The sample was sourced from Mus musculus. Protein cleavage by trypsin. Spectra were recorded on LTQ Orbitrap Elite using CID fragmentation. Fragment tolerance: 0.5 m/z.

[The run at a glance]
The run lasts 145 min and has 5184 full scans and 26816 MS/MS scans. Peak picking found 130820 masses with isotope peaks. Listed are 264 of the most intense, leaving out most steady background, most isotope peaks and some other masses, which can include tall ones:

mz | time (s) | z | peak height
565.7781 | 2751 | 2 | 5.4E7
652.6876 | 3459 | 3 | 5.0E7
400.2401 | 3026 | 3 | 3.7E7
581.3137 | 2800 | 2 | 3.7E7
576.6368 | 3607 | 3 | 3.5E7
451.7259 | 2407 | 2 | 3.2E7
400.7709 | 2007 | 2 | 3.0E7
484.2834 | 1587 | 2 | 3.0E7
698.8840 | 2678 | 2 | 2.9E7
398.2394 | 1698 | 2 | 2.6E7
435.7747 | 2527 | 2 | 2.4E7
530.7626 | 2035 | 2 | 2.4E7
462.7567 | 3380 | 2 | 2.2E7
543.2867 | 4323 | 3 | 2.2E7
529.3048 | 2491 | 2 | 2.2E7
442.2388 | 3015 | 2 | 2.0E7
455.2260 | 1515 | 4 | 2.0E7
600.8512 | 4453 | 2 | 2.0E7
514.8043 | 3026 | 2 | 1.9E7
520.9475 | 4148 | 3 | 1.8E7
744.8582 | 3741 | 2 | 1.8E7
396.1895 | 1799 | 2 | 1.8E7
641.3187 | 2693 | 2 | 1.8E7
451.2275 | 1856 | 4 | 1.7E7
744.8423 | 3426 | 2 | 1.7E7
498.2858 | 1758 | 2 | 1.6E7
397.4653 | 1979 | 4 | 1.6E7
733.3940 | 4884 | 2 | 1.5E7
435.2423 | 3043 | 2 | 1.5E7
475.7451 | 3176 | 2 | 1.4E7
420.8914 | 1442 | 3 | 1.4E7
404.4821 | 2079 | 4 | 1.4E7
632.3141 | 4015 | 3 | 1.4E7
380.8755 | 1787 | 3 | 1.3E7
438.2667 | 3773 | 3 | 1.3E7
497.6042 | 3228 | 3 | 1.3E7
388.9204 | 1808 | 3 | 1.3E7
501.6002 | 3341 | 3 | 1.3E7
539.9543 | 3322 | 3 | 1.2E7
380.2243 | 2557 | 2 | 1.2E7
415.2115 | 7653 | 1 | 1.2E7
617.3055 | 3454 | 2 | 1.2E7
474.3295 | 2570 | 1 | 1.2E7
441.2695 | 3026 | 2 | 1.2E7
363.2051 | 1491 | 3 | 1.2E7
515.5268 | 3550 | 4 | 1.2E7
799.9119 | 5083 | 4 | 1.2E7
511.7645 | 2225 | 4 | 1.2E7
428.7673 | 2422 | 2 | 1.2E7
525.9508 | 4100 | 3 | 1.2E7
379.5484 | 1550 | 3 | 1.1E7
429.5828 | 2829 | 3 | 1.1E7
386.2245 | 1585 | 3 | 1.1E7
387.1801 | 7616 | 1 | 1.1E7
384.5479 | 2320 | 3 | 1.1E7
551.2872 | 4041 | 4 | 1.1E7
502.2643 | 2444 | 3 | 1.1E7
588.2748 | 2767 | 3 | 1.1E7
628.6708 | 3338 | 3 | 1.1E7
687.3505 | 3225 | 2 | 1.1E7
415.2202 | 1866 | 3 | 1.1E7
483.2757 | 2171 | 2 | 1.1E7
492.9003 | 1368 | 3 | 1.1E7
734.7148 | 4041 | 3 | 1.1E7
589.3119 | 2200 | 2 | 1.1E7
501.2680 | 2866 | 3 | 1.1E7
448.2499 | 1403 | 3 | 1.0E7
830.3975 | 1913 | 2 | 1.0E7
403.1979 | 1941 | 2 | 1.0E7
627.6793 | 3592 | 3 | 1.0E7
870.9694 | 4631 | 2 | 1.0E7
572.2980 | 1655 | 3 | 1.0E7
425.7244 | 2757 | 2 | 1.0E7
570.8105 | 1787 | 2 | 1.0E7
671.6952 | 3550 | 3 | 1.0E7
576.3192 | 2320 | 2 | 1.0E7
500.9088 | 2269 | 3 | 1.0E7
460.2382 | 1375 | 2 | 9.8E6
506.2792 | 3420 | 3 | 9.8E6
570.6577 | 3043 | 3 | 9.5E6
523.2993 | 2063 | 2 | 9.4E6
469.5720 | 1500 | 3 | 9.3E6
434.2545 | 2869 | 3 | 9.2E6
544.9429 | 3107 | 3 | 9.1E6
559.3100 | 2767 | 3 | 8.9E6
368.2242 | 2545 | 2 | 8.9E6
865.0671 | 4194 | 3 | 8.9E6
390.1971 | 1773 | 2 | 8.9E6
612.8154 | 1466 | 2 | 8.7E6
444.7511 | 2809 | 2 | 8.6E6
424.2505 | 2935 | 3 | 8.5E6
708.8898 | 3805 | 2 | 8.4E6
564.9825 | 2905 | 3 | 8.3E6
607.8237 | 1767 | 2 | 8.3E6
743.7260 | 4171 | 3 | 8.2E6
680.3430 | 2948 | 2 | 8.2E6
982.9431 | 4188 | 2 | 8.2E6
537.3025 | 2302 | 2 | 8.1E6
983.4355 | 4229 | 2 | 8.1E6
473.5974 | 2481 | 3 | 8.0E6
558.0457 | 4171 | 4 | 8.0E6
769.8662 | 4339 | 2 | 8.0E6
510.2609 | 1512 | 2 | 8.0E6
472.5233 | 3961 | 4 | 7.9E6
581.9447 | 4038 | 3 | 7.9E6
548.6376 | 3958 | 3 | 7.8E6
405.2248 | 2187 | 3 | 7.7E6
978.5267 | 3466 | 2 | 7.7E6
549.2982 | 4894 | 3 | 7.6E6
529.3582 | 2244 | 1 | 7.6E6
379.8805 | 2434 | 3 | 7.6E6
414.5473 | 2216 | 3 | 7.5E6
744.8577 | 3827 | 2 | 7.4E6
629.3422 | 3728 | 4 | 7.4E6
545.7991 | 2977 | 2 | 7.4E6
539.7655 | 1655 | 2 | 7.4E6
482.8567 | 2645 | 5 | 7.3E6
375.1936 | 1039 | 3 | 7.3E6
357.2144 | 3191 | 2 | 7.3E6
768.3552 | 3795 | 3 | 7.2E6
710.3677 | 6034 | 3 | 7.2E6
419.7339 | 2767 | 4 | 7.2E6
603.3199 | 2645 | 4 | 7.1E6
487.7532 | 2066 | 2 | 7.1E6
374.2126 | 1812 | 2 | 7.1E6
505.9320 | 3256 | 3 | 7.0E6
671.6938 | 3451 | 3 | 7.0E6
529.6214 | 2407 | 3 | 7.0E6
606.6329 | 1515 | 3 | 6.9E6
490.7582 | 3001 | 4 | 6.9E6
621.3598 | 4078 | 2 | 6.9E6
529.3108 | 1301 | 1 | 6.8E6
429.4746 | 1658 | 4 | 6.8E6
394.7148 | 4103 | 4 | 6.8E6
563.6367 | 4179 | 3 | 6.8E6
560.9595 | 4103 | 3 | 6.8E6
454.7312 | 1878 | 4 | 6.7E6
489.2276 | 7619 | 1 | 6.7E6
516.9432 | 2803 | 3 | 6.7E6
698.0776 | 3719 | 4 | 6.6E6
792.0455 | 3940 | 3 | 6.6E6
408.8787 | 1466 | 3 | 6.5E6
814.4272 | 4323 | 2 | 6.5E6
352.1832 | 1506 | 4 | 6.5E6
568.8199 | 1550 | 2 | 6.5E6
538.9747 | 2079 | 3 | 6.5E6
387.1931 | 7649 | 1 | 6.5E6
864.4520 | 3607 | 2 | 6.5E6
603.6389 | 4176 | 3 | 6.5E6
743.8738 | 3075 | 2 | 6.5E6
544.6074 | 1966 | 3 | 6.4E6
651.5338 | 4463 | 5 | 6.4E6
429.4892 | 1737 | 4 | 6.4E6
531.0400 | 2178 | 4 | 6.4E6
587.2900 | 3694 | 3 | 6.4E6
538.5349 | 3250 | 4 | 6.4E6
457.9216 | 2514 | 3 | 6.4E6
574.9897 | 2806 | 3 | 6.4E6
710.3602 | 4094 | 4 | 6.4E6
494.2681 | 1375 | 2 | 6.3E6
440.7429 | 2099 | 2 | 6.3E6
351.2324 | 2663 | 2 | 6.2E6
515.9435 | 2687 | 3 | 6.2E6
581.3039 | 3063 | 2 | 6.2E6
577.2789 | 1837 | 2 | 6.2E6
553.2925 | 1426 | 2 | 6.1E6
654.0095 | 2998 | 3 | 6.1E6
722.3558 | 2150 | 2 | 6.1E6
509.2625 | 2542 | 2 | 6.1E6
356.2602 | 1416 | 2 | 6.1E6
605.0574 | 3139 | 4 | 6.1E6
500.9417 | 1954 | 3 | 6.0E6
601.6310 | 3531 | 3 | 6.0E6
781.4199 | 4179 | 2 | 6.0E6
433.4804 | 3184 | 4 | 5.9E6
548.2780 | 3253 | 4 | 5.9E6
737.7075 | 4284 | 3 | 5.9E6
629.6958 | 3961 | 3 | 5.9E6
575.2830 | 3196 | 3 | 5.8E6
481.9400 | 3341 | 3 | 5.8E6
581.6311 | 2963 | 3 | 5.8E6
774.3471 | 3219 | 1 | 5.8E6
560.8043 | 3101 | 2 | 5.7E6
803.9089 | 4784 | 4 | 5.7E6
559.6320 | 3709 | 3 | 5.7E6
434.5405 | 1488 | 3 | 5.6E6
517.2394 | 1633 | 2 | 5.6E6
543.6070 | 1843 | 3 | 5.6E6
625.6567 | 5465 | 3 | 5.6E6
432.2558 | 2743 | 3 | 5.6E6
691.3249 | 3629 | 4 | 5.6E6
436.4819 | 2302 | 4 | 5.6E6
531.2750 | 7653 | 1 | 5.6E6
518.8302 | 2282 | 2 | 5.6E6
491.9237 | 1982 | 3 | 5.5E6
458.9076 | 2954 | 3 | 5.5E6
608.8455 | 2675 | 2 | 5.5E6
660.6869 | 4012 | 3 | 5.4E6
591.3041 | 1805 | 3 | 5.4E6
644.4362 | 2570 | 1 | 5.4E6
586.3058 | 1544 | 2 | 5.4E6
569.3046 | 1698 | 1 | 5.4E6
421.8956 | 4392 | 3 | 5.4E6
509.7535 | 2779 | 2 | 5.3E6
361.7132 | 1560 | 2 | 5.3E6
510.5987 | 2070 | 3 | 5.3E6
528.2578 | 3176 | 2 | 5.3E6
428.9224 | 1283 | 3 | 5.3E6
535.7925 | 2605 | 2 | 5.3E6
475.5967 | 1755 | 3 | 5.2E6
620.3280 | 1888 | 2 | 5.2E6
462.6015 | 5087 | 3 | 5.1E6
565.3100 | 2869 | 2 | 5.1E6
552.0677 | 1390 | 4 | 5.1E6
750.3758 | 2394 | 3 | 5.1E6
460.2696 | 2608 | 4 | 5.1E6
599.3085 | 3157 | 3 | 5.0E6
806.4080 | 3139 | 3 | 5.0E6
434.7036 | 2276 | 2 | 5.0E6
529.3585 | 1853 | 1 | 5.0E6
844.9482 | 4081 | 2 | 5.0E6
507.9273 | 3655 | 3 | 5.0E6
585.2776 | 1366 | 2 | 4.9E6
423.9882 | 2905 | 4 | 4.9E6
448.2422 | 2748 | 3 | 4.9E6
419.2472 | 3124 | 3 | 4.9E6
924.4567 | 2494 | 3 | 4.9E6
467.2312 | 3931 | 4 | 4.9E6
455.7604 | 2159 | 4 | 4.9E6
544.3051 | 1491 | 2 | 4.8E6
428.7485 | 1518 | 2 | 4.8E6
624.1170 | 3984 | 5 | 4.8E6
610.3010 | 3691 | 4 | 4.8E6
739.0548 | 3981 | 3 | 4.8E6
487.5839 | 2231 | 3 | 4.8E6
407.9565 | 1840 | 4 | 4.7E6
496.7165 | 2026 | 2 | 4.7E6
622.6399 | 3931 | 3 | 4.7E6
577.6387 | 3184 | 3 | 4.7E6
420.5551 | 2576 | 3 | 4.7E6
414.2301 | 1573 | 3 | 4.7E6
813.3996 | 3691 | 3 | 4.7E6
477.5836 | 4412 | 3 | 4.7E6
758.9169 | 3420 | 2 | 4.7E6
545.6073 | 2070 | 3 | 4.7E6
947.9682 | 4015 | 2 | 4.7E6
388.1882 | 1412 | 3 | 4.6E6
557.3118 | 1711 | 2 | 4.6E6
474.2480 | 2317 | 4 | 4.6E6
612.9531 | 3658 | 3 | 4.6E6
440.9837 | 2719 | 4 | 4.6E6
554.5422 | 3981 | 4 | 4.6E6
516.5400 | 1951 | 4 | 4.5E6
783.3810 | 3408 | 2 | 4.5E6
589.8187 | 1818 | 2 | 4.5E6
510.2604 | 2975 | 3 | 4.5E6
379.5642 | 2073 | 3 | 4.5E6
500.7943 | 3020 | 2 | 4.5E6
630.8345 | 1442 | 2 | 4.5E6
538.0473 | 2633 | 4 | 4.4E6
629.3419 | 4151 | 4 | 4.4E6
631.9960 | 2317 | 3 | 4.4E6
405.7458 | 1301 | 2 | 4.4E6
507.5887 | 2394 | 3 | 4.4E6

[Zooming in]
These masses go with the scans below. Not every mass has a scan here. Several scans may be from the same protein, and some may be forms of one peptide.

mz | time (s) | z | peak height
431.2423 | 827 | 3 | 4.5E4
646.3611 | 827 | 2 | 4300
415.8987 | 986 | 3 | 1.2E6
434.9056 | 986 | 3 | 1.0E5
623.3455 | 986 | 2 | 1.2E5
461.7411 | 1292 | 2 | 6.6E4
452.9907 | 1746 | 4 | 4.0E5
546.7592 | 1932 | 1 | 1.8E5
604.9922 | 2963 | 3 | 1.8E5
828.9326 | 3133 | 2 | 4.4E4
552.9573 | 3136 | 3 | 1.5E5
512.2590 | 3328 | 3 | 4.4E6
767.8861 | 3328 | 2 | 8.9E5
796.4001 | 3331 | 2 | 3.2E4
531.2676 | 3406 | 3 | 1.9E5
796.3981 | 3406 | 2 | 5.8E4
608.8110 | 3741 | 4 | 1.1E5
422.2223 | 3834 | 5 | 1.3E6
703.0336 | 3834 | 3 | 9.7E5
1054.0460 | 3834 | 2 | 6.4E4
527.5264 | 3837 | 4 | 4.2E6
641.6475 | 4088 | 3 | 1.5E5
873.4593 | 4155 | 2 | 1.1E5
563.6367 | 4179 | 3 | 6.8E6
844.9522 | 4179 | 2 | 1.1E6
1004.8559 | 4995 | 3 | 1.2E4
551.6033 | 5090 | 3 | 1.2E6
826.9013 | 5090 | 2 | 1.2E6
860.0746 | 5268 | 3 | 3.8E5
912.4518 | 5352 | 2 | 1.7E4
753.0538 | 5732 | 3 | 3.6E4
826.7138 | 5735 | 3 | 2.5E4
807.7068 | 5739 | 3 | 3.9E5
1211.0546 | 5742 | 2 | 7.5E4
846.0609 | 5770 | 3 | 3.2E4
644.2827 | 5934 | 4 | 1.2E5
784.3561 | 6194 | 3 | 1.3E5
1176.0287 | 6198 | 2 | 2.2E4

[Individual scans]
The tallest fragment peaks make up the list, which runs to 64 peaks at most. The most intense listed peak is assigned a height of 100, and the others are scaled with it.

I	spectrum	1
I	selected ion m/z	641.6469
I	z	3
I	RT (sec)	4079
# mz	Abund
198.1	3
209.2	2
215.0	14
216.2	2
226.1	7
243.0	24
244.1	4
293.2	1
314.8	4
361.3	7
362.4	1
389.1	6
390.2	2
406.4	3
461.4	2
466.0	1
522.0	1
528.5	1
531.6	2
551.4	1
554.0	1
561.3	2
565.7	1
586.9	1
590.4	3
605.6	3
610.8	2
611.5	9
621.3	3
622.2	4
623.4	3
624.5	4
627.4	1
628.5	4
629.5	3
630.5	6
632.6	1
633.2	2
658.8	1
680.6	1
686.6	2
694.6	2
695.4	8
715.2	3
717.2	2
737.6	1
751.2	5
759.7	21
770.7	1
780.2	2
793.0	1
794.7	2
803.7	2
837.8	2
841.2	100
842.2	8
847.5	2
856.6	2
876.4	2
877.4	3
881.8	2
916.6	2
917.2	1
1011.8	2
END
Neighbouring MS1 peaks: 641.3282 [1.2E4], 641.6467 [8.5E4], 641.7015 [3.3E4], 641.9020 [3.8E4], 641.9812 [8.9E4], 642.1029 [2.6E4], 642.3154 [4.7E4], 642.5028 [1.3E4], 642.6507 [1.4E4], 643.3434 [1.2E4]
Annotation: 630.5 y10 2+ | 759.7 y12 2+ | 841.2 y13 2+ | 243.0 b2 | 751.2 b6 | 622.2 b10 2+ | 389.1 b3-NH3 | 215.0 a2 | 390.2 b3-NH3 13C
Top hit: [Carbamidomethyl]-NAYEESLEHLETFKR
Posterior probability: 0.80
Other contenders: none

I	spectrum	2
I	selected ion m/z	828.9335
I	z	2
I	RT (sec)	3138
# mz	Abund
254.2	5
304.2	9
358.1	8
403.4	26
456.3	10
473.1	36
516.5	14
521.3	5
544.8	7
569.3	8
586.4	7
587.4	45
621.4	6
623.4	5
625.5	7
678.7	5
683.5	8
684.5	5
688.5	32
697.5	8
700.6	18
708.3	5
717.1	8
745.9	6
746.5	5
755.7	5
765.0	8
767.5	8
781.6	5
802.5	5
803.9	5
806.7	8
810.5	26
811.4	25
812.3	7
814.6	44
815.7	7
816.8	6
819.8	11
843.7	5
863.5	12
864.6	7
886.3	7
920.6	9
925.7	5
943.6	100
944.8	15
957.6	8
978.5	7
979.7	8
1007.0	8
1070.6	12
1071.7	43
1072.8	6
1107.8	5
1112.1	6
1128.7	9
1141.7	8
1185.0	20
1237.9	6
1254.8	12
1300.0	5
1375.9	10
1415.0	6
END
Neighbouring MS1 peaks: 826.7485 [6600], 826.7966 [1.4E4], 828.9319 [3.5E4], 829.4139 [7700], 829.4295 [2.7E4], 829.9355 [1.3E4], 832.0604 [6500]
Annotation: 304.2 y2 | 403.4 y3 | 516.5 y4 | 587.4 y5 | 700.6 y6 | 814.6 y7 | 943.6 y8 | 1071.7 y9 | 1185.0 y10 | 1300.0 y11 | 1415.0 y12 | 708.3 y12 2+ | 765.0 y13 2+ | 358.1 b3 | 473.1 b4 | 586.4 b5 | 843.7 b7 | 957.6 b8 | 1070.6 b9 | 1141.7 b10 | 1254.8 b11 | 683.5 y6-NH3 | 925.7 y8-H2O | 456.3 b4-NH3 | 569.3 b5-NH3 | 697.5 b6-NH3 | 815.7 y7 13C | 944.8 y8 13C | 1072.8 y9 13C
Top hit: [Carbamidomethyl]-ANDDLKENIAIVER
Posterior probability: 0.90
Other contenders: none

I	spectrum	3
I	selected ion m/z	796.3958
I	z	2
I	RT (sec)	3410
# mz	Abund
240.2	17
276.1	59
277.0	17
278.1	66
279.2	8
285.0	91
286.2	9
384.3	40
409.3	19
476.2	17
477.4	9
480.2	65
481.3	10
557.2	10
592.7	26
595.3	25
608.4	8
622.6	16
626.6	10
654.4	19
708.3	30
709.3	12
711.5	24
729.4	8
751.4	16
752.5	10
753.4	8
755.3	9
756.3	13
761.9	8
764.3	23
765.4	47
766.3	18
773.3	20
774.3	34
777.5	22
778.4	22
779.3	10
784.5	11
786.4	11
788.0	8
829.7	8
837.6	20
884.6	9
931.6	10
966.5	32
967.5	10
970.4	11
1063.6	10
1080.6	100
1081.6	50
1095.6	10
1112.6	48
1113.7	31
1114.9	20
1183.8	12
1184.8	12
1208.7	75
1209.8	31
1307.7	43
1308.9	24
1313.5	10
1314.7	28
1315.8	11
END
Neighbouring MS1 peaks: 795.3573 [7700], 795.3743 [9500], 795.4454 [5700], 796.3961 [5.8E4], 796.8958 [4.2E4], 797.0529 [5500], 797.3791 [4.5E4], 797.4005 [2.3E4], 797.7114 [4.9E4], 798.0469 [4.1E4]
Annotation: 278.1 y2 | 409.3 y3 | 480.2 y4 | 595.3 y5 | 708.3 y6 | 837.6 y7 | 966.5 y8 | 1080.6 y9 | 1208.7 y10 | 1307.7 y11 | 654.4 y11 2+ | 711.5 y12 2+ | 384.3 b3 | 626.6 b5 | 755.3 b6 | 884.6 b7 | 1112.6 b9 | 1183.8 b10 | 1314.7 b11 | 608.4 b5-H2O | 1095.6 b9-NH3 | 481.3 y4 13C | 709.3 y6 13C | 967.5 y8 13C | 1081.6 y9 13C | 1113.7 b9 13C | 1209.8 y10 13C | 1308.9 y11 13C | 1315.8 b11 13C
Top hit: [Carbamidomethyl]-LNVKNEELDAMMK
Posterior probability: 0.90
Other contenders: none

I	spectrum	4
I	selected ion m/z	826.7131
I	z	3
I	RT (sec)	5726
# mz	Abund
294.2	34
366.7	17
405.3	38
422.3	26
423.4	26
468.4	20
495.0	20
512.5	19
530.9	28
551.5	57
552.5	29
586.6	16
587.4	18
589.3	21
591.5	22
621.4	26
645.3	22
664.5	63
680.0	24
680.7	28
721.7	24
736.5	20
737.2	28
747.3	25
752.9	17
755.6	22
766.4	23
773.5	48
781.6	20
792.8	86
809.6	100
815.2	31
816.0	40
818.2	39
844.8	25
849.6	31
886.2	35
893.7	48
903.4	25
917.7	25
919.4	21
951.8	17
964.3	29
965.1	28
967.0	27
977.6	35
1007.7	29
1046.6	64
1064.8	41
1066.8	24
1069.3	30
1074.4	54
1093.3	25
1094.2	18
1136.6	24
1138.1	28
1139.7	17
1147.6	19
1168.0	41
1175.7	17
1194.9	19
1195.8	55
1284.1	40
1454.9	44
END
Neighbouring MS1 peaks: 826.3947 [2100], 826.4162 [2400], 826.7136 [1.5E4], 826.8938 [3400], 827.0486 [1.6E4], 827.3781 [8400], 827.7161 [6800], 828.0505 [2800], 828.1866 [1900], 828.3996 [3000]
Annotation: 294.2 y2 | 551.5 y4 | 664.5 y5 | 792.8 y6 | 893.7 y7 | 1136.6 y9 | 1175.7 y21 2+ | 977.6 b10 | 1064.8 b11 | 1195.8 b12 | 1093.3 b20 2+ | 512.5 b6-H2O | 589.3 a7 or b12-H2O 2+
Top hit: [Carbamidomethyl]-AGAEGSSNVFSMFDQTQIQEFK
Posterior probability: 0.35
Other contenders: AGAEGSSNVFSM[Carbamidomethyl]FDQTQIQEFK (confidence 0.30)

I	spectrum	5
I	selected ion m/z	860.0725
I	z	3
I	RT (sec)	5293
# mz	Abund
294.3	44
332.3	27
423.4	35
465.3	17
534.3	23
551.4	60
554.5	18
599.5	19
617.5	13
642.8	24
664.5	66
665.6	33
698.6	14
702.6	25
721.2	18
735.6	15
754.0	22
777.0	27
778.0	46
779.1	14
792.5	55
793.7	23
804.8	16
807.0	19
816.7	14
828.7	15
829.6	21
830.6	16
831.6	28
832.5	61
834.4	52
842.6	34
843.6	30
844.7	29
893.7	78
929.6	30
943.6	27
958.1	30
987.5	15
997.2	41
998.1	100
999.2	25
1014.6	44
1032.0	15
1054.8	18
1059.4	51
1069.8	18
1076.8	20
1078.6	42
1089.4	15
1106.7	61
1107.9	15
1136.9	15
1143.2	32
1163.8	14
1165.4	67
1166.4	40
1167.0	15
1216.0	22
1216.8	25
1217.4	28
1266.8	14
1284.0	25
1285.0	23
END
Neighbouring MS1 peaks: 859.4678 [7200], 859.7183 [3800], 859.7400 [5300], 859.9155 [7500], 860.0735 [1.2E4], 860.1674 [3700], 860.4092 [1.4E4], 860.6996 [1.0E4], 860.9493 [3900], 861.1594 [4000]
Annotation: 294.3 y2 | 423.4 y3 | 551.4 y4 | 664.5 y5 | 792.5 y6 | 929.6 b10 | 465.3 b10 2+ | 958.1 b18 2+ | 1014.6 b19 2+ | 1078.6 b20 2+ | 1143.2 b21 2+ | 1216.8 b22 2+ | 534.3 y4-NH3 | 816.7 y13-H2O 2+ | 1069.8 b20-H2O 2+ | 893.7 y7 or b17 2+ | 665.6 y5 13C | 793.7 y6 13C
Top hit: RAGAEGSSNVFSMFDQ[Deamidated]TQIQEFK
Posterior probability: 0.85
Other contenders: none

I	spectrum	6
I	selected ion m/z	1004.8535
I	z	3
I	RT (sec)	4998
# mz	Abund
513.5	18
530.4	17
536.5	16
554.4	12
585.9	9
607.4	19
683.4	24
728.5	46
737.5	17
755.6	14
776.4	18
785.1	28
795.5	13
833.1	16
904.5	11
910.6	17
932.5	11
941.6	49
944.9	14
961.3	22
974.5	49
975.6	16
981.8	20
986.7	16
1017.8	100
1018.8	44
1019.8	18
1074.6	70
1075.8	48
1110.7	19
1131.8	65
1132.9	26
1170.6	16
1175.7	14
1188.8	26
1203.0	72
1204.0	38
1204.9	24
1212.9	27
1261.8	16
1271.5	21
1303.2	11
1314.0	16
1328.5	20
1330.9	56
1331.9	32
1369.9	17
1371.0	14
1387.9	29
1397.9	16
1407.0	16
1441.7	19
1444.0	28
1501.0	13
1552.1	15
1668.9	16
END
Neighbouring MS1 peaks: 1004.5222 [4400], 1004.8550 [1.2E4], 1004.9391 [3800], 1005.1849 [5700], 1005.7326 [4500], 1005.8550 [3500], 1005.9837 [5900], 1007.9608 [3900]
Annotation: 536.5 y5 | 607.4 y6 | 1017.8 y10 | 1131.8 y11 | 1203.0 y12 | 1330.9 y13 | 1444.0 y14 | 941.6 b17 2+ | 513.5 b4-H2O | 795.5 b7-H2O | 833.1 b15-H2O 2+ | 1018.8 y10 13C | 1132.9 y11 13C | 1331.9 y13 13C
Top hit: K[Carboxymethyl]DQTPGKGTLEDQIIQANPALEAFGNAK
Posterior probability: 0.20
Other contenders: KDQTPGK[Carboxymethyl]GTLEDQIIQANPALEAFGNAK (confidence 0.15)

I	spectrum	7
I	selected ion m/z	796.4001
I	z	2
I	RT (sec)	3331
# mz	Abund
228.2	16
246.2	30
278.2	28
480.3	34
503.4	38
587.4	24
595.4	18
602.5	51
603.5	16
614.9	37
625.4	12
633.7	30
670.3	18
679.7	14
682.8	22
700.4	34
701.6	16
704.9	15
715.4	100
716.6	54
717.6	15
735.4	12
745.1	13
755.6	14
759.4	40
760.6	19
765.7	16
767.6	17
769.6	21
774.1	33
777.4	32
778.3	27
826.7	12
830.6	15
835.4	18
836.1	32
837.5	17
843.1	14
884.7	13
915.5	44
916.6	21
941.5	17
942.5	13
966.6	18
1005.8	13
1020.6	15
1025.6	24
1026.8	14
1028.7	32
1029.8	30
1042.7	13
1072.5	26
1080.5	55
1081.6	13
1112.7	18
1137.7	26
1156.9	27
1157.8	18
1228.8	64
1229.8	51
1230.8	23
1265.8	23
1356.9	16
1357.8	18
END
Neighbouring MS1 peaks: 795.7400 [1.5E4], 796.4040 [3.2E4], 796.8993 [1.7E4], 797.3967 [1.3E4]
Annotation: 278.2 y2 | 480.3 y4 | 595.4 y5 | 837.5 y7 | 966.6 y8 | 1080.5 y9 | 1265.8 y10 | 633.7 y10 2+ | 682.8 y11 2+ | 228.2 b2 | 755.6 b6 | 884.7 b7 | 1112.7 b9 | 1081.6 y9 13C
Top hit: LNVK[Carbamidomethyl]NEELDAMMK
Posterior probability: 0.40
Other contenders: none

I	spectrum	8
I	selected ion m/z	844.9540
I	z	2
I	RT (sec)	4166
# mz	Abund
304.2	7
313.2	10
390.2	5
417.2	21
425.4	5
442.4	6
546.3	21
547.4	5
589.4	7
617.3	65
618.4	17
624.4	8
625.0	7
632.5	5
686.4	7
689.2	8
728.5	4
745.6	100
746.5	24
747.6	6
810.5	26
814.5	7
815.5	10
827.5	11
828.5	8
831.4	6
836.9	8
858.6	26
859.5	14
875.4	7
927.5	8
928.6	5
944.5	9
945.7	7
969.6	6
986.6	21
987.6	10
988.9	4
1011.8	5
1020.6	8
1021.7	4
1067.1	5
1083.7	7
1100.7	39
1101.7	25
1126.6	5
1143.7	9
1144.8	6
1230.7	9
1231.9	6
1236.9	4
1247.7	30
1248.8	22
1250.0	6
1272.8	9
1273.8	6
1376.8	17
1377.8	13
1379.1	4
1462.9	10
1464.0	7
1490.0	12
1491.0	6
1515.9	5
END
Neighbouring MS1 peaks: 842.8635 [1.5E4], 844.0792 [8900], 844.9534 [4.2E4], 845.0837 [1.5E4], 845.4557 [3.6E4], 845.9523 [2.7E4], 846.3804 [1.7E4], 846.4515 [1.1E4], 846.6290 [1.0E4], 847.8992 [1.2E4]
Annotation: 304.2 y2 | 417.2 y3 | 546.3 y4 | 617.3 y5 | 858.6 y7 | 986.6 y8 | 1100.7 y9 | 1247.7 y10 | 624.4 y10 2+ | 1376.8 y11 | 689.2 y11 2+ | 1490.0 y12 | 313.2 b3 | 442.4 b4 | 589.4 b5 | 831.4 b7 | 944.5 b8 | 1143.7 b10 | 1272.8 b11 | 728.5 y6-NH3 | 969.6 y8-NH3 | 1083.7 y9-NH3 | 1230.7 y10-NH3 | 425.4 b4-NH3 | 686.4 b6-NH3 | 814.5 b7-NH3 | 927.5 b8-NH3 | 1126.6 b10-NH3 | 745.6 y6 or y12 2+ | 547.4 y4 13C | 618.4 y5 13C | 859.5 y7 13C | 928.6 b8-NH3 13C | 987.6 y8 13C | 1101.7 y9 13C | 1144.8 b10 13C | 1231.9 y10-NH3 13C | 1248.8 y10 13C | 1273.8 b11 13C | 1377.8 y11 13C | 1491.0 y12 13C
Top hit: AQLEFNQIKAEIER
Posterior probability: 0.99
Other contenders: none

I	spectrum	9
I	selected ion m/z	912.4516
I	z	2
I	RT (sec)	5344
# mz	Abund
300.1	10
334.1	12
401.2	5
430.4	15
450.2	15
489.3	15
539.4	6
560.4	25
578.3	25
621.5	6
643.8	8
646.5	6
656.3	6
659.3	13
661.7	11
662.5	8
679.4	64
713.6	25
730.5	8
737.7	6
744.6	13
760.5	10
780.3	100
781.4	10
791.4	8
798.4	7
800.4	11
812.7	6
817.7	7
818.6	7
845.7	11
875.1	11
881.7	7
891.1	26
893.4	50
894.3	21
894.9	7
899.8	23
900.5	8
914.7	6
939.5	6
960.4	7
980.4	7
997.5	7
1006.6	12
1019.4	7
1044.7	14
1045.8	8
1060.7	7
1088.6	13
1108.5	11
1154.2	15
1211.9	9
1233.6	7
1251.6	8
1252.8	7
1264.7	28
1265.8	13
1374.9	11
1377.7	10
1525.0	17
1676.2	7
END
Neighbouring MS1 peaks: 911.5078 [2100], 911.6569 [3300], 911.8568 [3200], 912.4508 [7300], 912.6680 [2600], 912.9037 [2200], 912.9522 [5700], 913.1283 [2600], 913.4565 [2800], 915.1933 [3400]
Annotation: 450.2 y3 | 578.3 y4 | 679.4 y5 | 780.3 y6 | 893.4 y7 | 1006.6 y8 | 1264.7 y10 | 1377.7 y11 | 1525.0 y12 | 560.4 b4 | 818.6 b6 | 1044.7 b8 | 1374.9 b11 | 430.4 b3-NH3 | 800.4 b6-H2O | 914.7 b7-NH3 | 781.4 y6 13C | 894.3 y7 13C | 1045.8 b8 13C | 1265.8 y10 13C
Top hit: K[Carbamyl]QFLEELLTTQC[Carbamidomethyl]DR
Posterior probability: 0.55
Other contenders: [Carbamyl]-KQFLEELLTTQC[Carbamidomethyl]DR (confidence 0.35)

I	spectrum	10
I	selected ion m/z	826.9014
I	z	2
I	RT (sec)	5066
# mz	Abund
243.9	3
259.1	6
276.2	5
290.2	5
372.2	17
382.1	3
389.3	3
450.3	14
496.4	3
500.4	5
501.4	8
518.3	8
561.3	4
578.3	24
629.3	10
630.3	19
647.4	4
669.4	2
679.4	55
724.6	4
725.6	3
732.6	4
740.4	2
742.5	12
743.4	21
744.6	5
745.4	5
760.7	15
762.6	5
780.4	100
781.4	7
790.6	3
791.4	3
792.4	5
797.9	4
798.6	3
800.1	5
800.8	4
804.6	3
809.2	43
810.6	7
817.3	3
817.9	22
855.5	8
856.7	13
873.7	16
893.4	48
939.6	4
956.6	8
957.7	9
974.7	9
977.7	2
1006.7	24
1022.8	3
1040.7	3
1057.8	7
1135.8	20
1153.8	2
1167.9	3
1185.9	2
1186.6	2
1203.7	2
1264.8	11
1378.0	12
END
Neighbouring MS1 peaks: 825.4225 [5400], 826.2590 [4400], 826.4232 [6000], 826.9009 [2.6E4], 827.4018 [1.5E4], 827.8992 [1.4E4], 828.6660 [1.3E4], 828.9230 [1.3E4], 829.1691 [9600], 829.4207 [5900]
Annotation: 290.2 y2 | 450.3 y3 | 578.3 y4 | 679.4 y5 | 780.4 y6 | 893.4 y7 | 1006.7 y8 | 1135.8 y9 | 1264.8 y10 | 1378.0 y11 | 276.2 b2 | 389.3 b3 | 518.3 b4 | 647.4 b5 | 760.7 b6 | 873.7 b7 | 974.7 b8 | 1203.7 b10 | 561.3 y4-NH3 | 762.6 y6-H2O | 372.2 b3-NH3 | 500.4 b4-H2O | 501.4 b4-NH3 | 629.3 b5-H2O | 630.3 b5-NH3 | 742.5 b6-H2O | 743.4 b6-NH3 | 855.5 b7-H2O | 856.7 b7-NH3 | 956.6 b8-H2O | 957.7 b8-NH3 | 1057.8 b9-H2O | 1185.9 b10-H2O | 732.6 a6 | 817.9 precursor-H2O 2+ | 744.6 b6-NH3 13C | 781.4 y6 13C
Top hit: QFLEELLTTQC[Carbamidomethyl]DR
Posterior probability: 0.99
Other contenders: none

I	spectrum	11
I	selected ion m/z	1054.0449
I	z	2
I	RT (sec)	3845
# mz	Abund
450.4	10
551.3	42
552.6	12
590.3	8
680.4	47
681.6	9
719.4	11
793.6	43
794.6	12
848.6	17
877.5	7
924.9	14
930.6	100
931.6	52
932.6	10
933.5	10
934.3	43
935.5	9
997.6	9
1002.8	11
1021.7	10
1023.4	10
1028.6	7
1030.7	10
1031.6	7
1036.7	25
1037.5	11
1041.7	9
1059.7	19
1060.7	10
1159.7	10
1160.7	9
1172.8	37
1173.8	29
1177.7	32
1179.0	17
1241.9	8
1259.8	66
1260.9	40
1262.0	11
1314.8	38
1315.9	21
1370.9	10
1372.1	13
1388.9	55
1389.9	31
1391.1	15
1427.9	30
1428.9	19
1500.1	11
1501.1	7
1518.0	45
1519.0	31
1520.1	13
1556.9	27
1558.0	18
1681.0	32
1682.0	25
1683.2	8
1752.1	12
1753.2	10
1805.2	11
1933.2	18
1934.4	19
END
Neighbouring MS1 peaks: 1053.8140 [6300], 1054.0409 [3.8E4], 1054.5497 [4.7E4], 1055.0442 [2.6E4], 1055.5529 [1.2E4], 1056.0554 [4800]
Annotation: 450.4 y3 | 551.3 y4 | 680.4 y5 | 793.6 y6 | 930.6 y7 | 1059.7 y8 | 1172.8 y9 | 1259.8 y10 | 1388.9 y11 | 1518.0 y12 | 1681.0 y13 | 1752.1 y14 | 997.6 y16 2+ | 590.3 b5 | 719.4 b6 | 848.6 b7 | 1177.7 b10 | 1314.8 b11 | 1427.9 b12 | 1556.9 b13 | 1933.2 b16 | 1041.7 y8-H2O | 1241.9 y10-H2O | 1370.9 y11-H2O | 1030.7 b9-H2O | 1159.7 b10-H2O | 794.6 y6 13C | 931.6 y7 13C | 1060.7 y8 13C | 1173.8 y9 13C | 1260.9 y10 13C | 1315.9 b11 13C | 1389.9 y11 13C | 1428.9 b12 13C | 1519.0 y12 13C | 1558.0 b13 13C | 1682.0 y13 13C | 1753.2 y14 13C | 1934.4 b16 13C
Top hit: LKNAYEESLEHLETFKR
Posterior probability: 0.99
Other contenders: none

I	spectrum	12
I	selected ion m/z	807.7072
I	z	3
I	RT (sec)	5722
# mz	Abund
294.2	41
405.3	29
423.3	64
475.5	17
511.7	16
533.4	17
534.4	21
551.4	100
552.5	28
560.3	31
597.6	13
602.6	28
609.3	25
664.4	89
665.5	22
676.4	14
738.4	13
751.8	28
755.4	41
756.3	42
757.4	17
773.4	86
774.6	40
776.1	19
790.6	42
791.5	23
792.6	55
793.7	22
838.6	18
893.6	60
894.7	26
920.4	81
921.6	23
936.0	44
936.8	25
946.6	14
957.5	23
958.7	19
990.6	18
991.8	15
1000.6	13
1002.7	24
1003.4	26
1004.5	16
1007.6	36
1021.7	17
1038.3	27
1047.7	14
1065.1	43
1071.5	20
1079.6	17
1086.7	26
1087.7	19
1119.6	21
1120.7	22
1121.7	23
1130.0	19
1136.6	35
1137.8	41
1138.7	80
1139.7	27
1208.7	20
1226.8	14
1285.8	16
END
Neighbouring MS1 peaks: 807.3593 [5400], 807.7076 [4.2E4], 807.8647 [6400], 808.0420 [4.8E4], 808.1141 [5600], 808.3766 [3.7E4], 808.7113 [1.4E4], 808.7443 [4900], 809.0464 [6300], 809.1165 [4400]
Relative to scan 5, the neutral mass is about 157.10 Da lighter. Shared peaks include that scan's y2, y3, y4, y5 and y6. Shifted by that mass, divided by the ion's charge: that scan's b19 2+ to 936.0 (b18 2+ here).
Annotation: 294.2 y2 | 423.3 y3 | 551.4 y4 | 664.4 y5 | 792.6 y6 | 893.6 y7 | 1021.7 y8 | 1136.6 y9 | 560.3 b7 | 773.4 b9 | 920.4 b10 | 1007.6 b11 | 936.0 b18 2+ | 405.3 y3-H2O | 552.5 y4 13C | 665.5 y5 13C | 774.6 b9 13C | 793.7 y6 13C | 894.7 y7 13C
Top hit: AGAEGSSNVFSMFDQTQIQEFK
Posterior probability: 0.99
Other contenders: none

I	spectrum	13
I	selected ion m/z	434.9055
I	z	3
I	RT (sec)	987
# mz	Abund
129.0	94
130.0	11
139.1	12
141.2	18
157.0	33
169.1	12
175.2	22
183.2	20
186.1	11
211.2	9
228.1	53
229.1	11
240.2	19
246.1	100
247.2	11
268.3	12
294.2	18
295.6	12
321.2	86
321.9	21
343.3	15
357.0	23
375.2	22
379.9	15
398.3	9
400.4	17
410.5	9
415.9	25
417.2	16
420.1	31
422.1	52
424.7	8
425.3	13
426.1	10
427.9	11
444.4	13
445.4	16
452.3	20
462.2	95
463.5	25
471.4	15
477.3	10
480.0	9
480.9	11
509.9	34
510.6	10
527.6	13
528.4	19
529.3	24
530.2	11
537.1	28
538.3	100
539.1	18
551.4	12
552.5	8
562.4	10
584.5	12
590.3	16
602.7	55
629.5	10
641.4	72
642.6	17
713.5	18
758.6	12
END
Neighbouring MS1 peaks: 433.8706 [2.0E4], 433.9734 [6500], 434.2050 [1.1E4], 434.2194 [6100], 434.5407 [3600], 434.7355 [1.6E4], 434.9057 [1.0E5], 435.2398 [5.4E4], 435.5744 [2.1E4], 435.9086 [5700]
Annotation: 175.2 y1 | 246.1 y2 | 375.2 y3 | 462.2 y4 | 590.3 y5 | 452.3 y8 2+ | 538.3 y9 2+ | 602.7 y10 2+ | 400.4 b3 | 713.5 b6 | 157.0 y1-H2O | 211.2 b2-NH3 | 228.1 b2 or y2-H2O | 529.3 b9 2+ or y9-H2O 2+
Top hit: VKD[Carbamidomethyl]ALEKSEAR
Posterior probability: 0.30
Other contenders: VKDALE[Carbamidomethyl]KSEAR (confidence 0.20); [Carbamidomethyl]-VKDALEKSEAR (confidence 0.15); VK[Carbamidomethyl]DALEKSEAR (confidence 0.05)

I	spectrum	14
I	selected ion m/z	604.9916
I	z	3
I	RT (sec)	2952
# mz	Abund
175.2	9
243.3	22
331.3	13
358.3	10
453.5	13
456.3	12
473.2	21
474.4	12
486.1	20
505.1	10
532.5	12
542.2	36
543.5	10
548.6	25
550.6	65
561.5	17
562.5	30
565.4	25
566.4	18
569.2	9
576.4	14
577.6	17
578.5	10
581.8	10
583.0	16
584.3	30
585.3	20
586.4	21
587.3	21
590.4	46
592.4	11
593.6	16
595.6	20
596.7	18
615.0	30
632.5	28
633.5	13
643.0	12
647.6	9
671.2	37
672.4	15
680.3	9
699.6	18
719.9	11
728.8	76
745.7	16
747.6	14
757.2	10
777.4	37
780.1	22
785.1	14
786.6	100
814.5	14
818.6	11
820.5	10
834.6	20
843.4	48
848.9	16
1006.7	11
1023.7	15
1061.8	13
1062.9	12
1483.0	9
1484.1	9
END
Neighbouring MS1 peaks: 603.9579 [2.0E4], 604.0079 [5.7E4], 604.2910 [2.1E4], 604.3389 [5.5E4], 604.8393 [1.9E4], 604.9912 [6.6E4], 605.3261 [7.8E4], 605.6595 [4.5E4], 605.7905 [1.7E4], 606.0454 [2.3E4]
Compared with scan 2, the neutral mass is about 156.10 Da heavier. The peaks in common include that scan's b3, b4 and b5.
Annotation: 175.2 y1 | 331.3 y2 | 550.6 y9 2+ | 671.2 y11 2+ | 728.8 y12 2+ | 243.3 b2 | 358.3 b3 | 473.2 b4 | 586.4 b5 | 1483.0 b13 | 456.3 b4-NH3 | 486.1 y8 2+ or y12 3+ | 562.5 y14 3+ or b10-H2O 2+ | 843.4 b7 or y14 2+ | 1484.1 b13 13C
Top hit: [Carbamidomethyl]-ANDDLKENIAIVERR
Posterior probability: 0.50
Other contenders: AND[Carbamidomethyl]DLKENIAIVERR (confidence 0.20)

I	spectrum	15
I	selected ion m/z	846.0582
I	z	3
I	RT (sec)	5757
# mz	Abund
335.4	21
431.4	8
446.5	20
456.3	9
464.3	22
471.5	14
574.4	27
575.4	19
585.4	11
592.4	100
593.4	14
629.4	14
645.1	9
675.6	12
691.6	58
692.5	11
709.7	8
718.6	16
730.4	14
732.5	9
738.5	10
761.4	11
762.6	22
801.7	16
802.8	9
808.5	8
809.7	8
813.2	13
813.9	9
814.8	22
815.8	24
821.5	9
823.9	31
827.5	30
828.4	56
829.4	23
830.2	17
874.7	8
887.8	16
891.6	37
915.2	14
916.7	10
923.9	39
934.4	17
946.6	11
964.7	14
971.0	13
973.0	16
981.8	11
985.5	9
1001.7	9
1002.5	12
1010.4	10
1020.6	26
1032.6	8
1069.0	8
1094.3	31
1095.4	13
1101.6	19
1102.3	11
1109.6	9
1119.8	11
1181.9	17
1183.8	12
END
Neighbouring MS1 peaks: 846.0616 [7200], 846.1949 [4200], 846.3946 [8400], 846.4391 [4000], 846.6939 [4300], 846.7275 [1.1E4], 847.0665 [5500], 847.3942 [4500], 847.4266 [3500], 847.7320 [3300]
Annotation: 335.4 y2 | 464.3 y3 | 592.4 y4 | 691.6 y5 | 762.6 y6 | 891.6 y7 | 1020.6 y8 | 1119.8 y9 | 675.6 y11 2+ | 946.6 b8 | 645.1 b11 2+ | 709.7 b12 2+ | 923.9 b16 2+ | 1181.9 b20 2+ | 574.4 y4-H2O | 593.4 y4 13C | 692.5 y5 13C
Top hit: [Carbamidomethyl]-KMDADLSQLQTEVEEAVQEC[Carbamidomethyl]R
Posterior probability: 0.35
Other contenders: KMDADLSQLQTE[Carbamidomethyl]VEEAVQEC[Carbamidomethyl]R (confidence 0.15); K[Carbamidomethyl]MDADLSQLQTEVEEAVQEC[Carbamidomethyl]R (confidence 0.10)

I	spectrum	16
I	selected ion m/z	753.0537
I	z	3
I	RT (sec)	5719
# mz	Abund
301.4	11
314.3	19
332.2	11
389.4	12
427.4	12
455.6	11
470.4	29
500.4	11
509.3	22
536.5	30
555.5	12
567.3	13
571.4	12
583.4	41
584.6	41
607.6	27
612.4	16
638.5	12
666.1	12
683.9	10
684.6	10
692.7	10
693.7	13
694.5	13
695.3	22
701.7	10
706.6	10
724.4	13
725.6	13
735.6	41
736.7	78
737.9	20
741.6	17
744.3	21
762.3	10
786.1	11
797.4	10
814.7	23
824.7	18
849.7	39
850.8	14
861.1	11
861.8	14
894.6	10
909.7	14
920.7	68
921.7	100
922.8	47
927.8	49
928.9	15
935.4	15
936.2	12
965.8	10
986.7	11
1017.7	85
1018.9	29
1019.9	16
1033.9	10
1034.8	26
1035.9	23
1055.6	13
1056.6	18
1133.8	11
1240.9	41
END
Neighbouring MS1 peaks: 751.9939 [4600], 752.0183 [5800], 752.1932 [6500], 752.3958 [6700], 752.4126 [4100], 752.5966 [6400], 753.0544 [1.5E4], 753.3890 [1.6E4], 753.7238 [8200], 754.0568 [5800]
Annotation: 389.4 y4 | 536.5 y5 | 607.6 y6 | 736.7 y7 | 849.7 y8 | 920.7 y9 | 1017.7 y10 | 666.1 y13 2+ | 701.7 b6 | 814.7 b7 | 927.8 b8 | 1240.9 b11 | 861.8 b16 2+ | 935.4 b17 2+ | 909.7 b8-H2O | 301.4 a3 | 737.9 y7 13C | 850.8 y8 13C | 928.9 b8 13C | 1018.9 y10 13C
Top hit: [Carbamidomethyl]-GTLEDQIIQANPALEAFGNAK
Posterior probability: 0.50
Other contenders: GTLED[Carbamidomethyl]QIIQANPALEAFGNAK (confidence 0.15); GTLE[Carbamidomethyl]DQIIQANPALEAFGNAK (confidence 0.05)

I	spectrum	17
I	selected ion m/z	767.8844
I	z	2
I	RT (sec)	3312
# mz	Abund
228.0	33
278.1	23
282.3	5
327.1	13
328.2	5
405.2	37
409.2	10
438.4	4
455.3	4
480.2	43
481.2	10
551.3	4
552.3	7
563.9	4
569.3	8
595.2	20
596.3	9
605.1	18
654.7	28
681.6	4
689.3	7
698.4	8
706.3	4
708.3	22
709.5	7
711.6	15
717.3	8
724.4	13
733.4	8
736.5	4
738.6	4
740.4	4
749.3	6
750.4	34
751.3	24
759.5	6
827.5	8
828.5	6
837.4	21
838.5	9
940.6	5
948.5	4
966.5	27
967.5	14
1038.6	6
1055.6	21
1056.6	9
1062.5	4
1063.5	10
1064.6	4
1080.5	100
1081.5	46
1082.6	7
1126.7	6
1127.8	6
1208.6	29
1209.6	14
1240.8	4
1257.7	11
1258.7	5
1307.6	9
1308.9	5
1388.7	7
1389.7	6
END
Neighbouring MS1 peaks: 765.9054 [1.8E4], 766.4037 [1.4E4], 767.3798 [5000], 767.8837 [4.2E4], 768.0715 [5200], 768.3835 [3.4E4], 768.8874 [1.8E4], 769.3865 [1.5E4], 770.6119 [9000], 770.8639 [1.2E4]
Compared with scan 3, the neutral mass is about 57.02 Da lighter. The peaks in common include that scan's y6, y7, y8, y9, y10, y11, y11 2+ and y12 2+. Shifted by that mass: that scan's b3 to 327.1, b5 to 569.3, b6 to 698.4, b7 to 827.5, b9 to 1055.6.
Annotation: 278.1 y2 | 409.2 y3 | 480.2 y4 | 595.2 y5 | 708.3 y6 | 837.4 y7 | 966.5 y8 | 1080.5 y9 | 1208.6 y10 | 605.1 y10 2+ | 1307.6 y11 | 654.7 y11 2+ | 711.6 y12 2+ | 228.0 b2 | 327.1 b3 | 455.3 b4 | 569.3 b5 | 698.4 b6 | 827.5 b7 | 940.6 b8 | 1055.6 b9 | 1126.7 b10 | 1257.7 b11 | 1388.7 b12 | 948.5 y8-H2O | 1062.5 y9-H2O | 1063.5 y9-NH3 | 438.4 b4-NH3 | 551.3 b5-H2O | 552.3 b5-NH3 | 405.2 b7-H2O 2+ | 1038.6 b9-NH3 | 481.2 y4 13C | 596.3 y5 13C | 709.5 y6 13C | 838.5 y7 13C | 967.5 y8 13C | 1056.6 b9 13C | 1064.6 y9-NH3 13C | 1081.5 y9 13C | 1209.6 y10 13C | 1258.7 b11 13C | 1389.7 b12 13C
Top hit: LNVKNEELDAMMK
Posterior probability: 0.99
Other contenders: none

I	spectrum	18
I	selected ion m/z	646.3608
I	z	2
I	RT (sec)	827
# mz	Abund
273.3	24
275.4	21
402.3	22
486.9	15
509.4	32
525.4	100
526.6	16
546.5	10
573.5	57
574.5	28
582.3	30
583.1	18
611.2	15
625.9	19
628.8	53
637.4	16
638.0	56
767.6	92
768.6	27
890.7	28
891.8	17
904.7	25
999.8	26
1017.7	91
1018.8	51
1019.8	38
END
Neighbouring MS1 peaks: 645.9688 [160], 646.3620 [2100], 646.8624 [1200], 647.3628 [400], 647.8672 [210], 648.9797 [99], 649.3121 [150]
Annotation: 275.4 y2 | 525.4 y4 | 890.7 y7 | 273.3 b3 | 402.3 b4 | 767.6 b7 | 904.7 b8 | 1017.7 b9 | 509.4 b9 2+ | 573.5 b10 2+ | 999.8 b9-H2O | 637.4 precursor-H2O 2+ | 526.6 y4 13C | 768.6 b7 13C | 891.8 y7 13C | 1018.8 b9 13C
Top hit: SGKEHIDHIKK
Posterior probability: 0.99
Other contenders: none

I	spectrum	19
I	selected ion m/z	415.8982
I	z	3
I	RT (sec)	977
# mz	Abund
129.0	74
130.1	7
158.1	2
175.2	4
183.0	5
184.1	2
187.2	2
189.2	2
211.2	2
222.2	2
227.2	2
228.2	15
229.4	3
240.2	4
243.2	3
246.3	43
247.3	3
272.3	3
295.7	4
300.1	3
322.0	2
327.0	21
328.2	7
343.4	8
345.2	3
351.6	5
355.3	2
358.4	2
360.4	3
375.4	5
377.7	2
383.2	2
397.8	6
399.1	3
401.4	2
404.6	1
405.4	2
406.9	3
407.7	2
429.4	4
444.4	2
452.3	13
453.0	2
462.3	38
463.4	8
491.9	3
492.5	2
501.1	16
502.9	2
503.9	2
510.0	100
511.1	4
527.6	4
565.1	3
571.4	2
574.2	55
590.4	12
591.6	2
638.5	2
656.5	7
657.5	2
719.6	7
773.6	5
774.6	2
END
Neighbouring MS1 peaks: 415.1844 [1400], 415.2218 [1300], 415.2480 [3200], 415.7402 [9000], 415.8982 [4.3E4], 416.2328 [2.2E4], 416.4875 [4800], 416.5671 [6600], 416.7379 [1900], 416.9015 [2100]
Annotation: 175.2 y1 | 246.3 y2 | 375.4 y3 | 462.3 y4 | 590.4 y5 | 719.6 y6 | 360.4 y6 2+ | 452.3 y8 2+ | 510.0 y9 2+ | 574.2 y10 2+ | 343.4 b3 | 656.5 b6 | 211.2 b2-NH3 | 228.2 b2 or y2-H2O | 501.1 b9 2+ or y9-H2O 2+ | 463.4 y4 13C | 657.5 b6 13C
Top hit: VKDALEKSEAR
Posterior probability: 0.99
Other contenders: none

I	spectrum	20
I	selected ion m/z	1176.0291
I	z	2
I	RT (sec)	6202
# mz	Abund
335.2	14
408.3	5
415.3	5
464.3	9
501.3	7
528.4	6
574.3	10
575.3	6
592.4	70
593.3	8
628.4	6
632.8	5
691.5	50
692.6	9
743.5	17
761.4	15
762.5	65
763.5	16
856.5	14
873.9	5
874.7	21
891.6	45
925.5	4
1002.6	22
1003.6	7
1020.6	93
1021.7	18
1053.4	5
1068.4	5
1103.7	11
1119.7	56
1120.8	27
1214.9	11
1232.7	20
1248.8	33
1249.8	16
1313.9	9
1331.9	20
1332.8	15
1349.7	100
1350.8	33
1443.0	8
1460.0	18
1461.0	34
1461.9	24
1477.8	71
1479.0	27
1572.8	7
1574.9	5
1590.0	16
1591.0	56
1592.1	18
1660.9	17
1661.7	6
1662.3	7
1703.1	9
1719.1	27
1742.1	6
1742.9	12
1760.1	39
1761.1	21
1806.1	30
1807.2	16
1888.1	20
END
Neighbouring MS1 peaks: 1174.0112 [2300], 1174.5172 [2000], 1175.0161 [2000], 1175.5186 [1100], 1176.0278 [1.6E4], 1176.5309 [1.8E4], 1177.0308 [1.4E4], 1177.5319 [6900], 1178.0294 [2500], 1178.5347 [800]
Annotation: 335.2 y2 | 464.3 y3 | 592.4 y4 | 691.5 y5 | 762.5 y6 | 891.6 y7 | 1020.6 y8 | 1119.7 y9 | 1248.8 y10 | 1349.7 y11 | 1477.8 y12 | 1591.0 y13 | 1719.1 y14 | 1806.1 y15 | 1053.4 y18 2+ | 761.4 b7 | 874.7 b8 | 1002.6 b9 | 1103.7 b10 | 1232.7 b11 | 1331.9 b12 | 1461.0 b13 | 1590.0 b14 | 1660.9 b15 | 1760.1 b16 | 1888.1 b17 | 574.3 y4-H2O | 1460.0 y12-H2O | 415.3 b4-H2O | 528.4 b5-H2O | 743.5 b7-H2O | 856.5 b8-H2O | 1214.9 b11-H2O | 1313.9 b12-H2O | 1443.0 b13-H2O | 1742.1 b16-H2O | 1742.9 b16-NH3 | 593.3 y4 13C | 692.6 y5 13C | 763.5 y6 13C | 1021.7 y8 13C | 1120.8 y9 13C | 1249.8 y10 13C | 1332.8 b12 13C | 1350.8 y11 13C | 1461.9 b13 13C | 1479.0 y12 13C | 1592.1 y13 13C | 1761.1 b16 13C | 1807.2 y15 13C
Top hit: MDADLSQLQTEVEEAVQEC[Carbamidomethyl]R
Posterior probability: 0.99
Other contenders: none

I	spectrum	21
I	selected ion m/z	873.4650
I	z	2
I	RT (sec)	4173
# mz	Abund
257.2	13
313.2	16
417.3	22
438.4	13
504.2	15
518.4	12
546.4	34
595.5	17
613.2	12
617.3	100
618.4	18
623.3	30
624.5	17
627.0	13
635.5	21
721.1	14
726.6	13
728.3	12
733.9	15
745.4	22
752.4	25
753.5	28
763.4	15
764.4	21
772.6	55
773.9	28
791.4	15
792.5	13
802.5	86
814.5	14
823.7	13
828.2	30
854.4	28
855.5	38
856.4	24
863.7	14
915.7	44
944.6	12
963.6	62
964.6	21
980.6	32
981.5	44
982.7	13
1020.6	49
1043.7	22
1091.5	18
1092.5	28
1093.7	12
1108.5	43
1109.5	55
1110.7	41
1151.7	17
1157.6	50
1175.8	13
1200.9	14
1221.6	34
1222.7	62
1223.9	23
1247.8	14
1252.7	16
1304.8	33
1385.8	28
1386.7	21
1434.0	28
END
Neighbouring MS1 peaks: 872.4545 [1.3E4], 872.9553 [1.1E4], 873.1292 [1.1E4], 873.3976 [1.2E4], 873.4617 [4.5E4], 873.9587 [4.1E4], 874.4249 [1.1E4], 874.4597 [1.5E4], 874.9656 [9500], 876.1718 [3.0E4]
Relative to scan 8, the neutral mass is about 57.02 Da heavier. Shared peaks include scan 8's b3, b8, y3, y4 and y5. Shifted by that mass: scan 8's b10 to 1200.9, y7 to 915.7, y8 to 1043.7, y9 to 1157.6, y10 to 1304.8.
Annotation: 417.3 y3 | 546.4 y4 | 617.3 y5 | 802.5 y6 | 915.7 y7 | 1043.7 y8 | 1157.6 y9 | 1304.8 y10 | 1434.0 y11 | 313.2 b3 | 944.6 b8 | 1200.9 b10 | 814.5 b7-NH3 | 618.4 y5 13C
Top hit: AQLEFNQIK[Carbamidomethyl]AEIER
Posterior probability: 0.90
Other contenders: none

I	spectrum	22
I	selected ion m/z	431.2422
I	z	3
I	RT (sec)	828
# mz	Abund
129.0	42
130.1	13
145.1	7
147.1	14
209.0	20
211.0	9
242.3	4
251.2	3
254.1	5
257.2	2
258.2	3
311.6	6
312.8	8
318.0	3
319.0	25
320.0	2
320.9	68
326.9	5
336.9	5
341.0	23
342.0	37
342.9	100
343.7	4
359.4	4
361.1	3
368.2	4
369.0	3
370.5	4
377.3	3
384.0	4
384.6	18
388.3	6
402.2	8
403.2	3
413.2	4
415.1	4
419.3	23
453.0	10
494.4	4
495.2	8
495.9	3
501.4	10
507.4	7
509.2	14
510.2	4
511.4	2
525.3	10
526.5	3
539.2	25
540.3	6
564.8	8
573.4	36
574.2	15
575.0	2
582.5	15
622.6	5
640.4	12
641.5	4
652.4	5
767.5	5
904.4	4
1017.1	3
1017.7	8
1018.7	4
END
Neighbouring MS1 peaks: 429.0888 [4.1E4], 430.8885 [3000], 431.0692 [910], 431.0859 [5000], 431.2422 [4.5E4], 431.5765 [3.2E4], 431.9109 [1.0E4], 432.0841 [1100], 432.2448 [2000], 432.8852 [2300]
Same neutral mass as scan 18, in a different charge state and at about the same time. Shared peaks include scan 18's b4, b7, b8, b9 2+, b10 2+ and y4.
Annotation: 147.1 y1 | 388.3 y3 | 525.3 y4 | 640.4 y5 | 320.9 y5 2+ | 145.1 b2 | 402.2 b4 | 539.2 b5 | 652.4 b6 | 767.5 b7 | 384.6 b7 2+ | 904.4 b8 | 453.0 b8 2+ | 509.2 b9 2+ | 573.4 b10 2+ | 257.2 y2-H2O | 501.4 y8-H2O 2+ | 403.2 b4 13C | 526.5 y4 13C | 540.3 b5 13C | 641.5 y5 13C
Top hit: SGKEHIDHIKK
Posterior probability: 0.99
Other contenders: none

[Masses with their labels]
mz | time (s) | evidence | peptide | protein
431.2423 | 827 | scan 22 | SGKEHIDHIKK | Cavin4
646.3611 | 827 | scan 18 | SGKEHIDHIKK | Cavin4
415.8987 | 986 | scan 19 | VKDALEKSEAR | Myh7 (or a close relative)
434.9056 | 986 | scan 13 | VKD[Carbamidomethyl]ALEKSEAR (only a guess) | Myh7 (or a close relative), if the peptide is right
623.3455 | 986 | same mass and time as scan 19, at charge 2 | VKDALEKSEAR | Myh7 (or a close relative)
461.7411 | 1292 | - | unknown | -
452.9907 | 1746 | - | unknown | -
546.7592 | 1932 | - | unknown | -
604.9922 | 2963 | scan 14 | [Carbamidomethyl]-ANDDLKENIAIVERR (uncertain) | Myh7 (or a close relative), if the peptide is right
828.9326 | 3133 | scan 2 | [Carbamidomethyl]-ANDDLKENIAIVER | Myh7 (or a close relative)
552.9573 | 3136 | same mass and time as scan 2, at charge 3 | [Carbamidomethyl]-ANDDLKENIAIVER | Myh7 (or a close relative)
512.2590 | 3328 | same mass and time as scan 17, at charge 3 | LNVKNEELDAMMK | Myl11
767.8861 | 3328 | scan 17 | LNVKNEELDAMMK | Myl11
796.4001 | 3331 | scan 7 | LNVK[Carbamidomethyl]NEELDAMMK (only a guess) | Myl11, if the peptide is right
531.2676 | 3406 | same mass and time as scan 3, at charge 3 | [Carbamidomethyl]-LNVKNEELDAMMK | Myl11
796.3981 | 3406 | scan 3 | [Carbamidomethyl]-LNVKNEELDAMMK | Myl11
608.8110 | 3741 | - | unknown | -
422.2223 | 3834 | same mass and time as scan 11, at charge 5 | LKNAYEESLEHLETFKR | Myh7 (or a close relative)
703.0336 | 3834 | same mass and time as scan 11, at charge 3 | LKNAYEESLEHLETFKR | Myh7 (or a close relative)
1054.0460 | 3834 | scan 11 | LKNAYEESLEHLETFKR | Myh7 (or a close relative)
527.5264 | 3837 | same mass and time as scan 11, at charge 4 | LKNAYEESLEHLETFKR | Myh7 (or a close relative)
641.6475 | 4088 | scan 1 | [Carbamidomethyl]-NAYEESLEHLETFKR (uncertain) | Myh7 (or a close relative), if the peptide is right
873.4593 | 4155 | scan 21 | AQLEFNQIK[Carbamidomethyl]AEIER | Myh7 (or a close relative)
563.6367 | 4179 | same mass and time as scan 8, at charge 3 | AQLEFNQIKAEIER | Myh7 (or a close relative)
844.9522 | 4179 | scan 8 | AQLEFNQIKAEIER | Myh7 (or a close relative)
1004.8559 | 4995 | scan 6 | K[Carboxymethyl]DQTPGKGTLEDQIIQANPALEAFGNAK (only a guess) | Myh7, if the peptide is right
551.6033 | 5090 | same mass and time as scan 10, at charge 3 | QFLEELLTTQC[Carbamidomethyl]DR | Myl11
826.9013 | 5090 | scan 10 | QFLEELLTTQC[Carbamidomethyl]DR | Myl11
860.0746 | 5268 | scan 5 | RAGAEGSSNVFSMFDQ[Deamidated]TQIQEFK | Myl11
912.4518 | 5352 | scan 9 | K[Carbamyl]QFLEELLTTQC[Carbamidomethyl]DR (site uncertain) | Myl11
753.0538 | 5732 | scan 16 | [Carbamidomethyl]-GTLEDQIIQANPALEAFGNAK (uncertain) | Myh7 (or a close relative), if the peptide is right
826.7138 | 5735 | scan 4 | [Carbamidomethyl]-AGAEGSSNVFSMFDQTQIQEFK (only a guess) | Myl11, if the peptide is right
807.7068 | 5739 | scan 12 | AGAEGSSNVFSMFDQTQIQEFK | Myl11
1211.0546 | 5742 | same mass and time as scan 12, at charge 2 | AGAEGSSNVFSMFDQTQIQEFK | Myl11
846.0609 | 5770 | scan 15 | [Carbamidomethyl]-KMDADLSQLQTEVEEAVQEC[Carbamidomethyl]R (only a guess) | Myh7, if the peptide is right
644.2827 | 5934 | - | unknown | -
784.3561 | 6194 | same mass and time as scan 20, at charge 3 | MDADLSQLQTEVEEAVQEC[Carbamidomethyl]R | Myh7
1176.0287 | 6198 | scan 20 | MDADLSQLQTEVEEAVQEC[Carbamidomethyl]R | Myh7

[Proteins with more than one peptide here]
- Scans 2, 8, 11, 19, 20 and 21: 5 peptides of Myosin-7 (Myh7, Q91Z83). These scans cover residues 859-869, 1484-1500, 1561-1574, 1663-1676 and 1730-1749 of its 1935 residues. 4 of the peptides could also come from a close relative. Scans 1, 6, 13, 14, 15 and 16 may belong here too.
- Scans 3, 5, 9, 10, 12 and 17: 5 peptides of Myosin regulatory light chain 11 (Myl11, P97457). These scans cover residues 9-31, 60-72 and 117-130 of its 169 residues. Scans 4 and 7 may belong here too.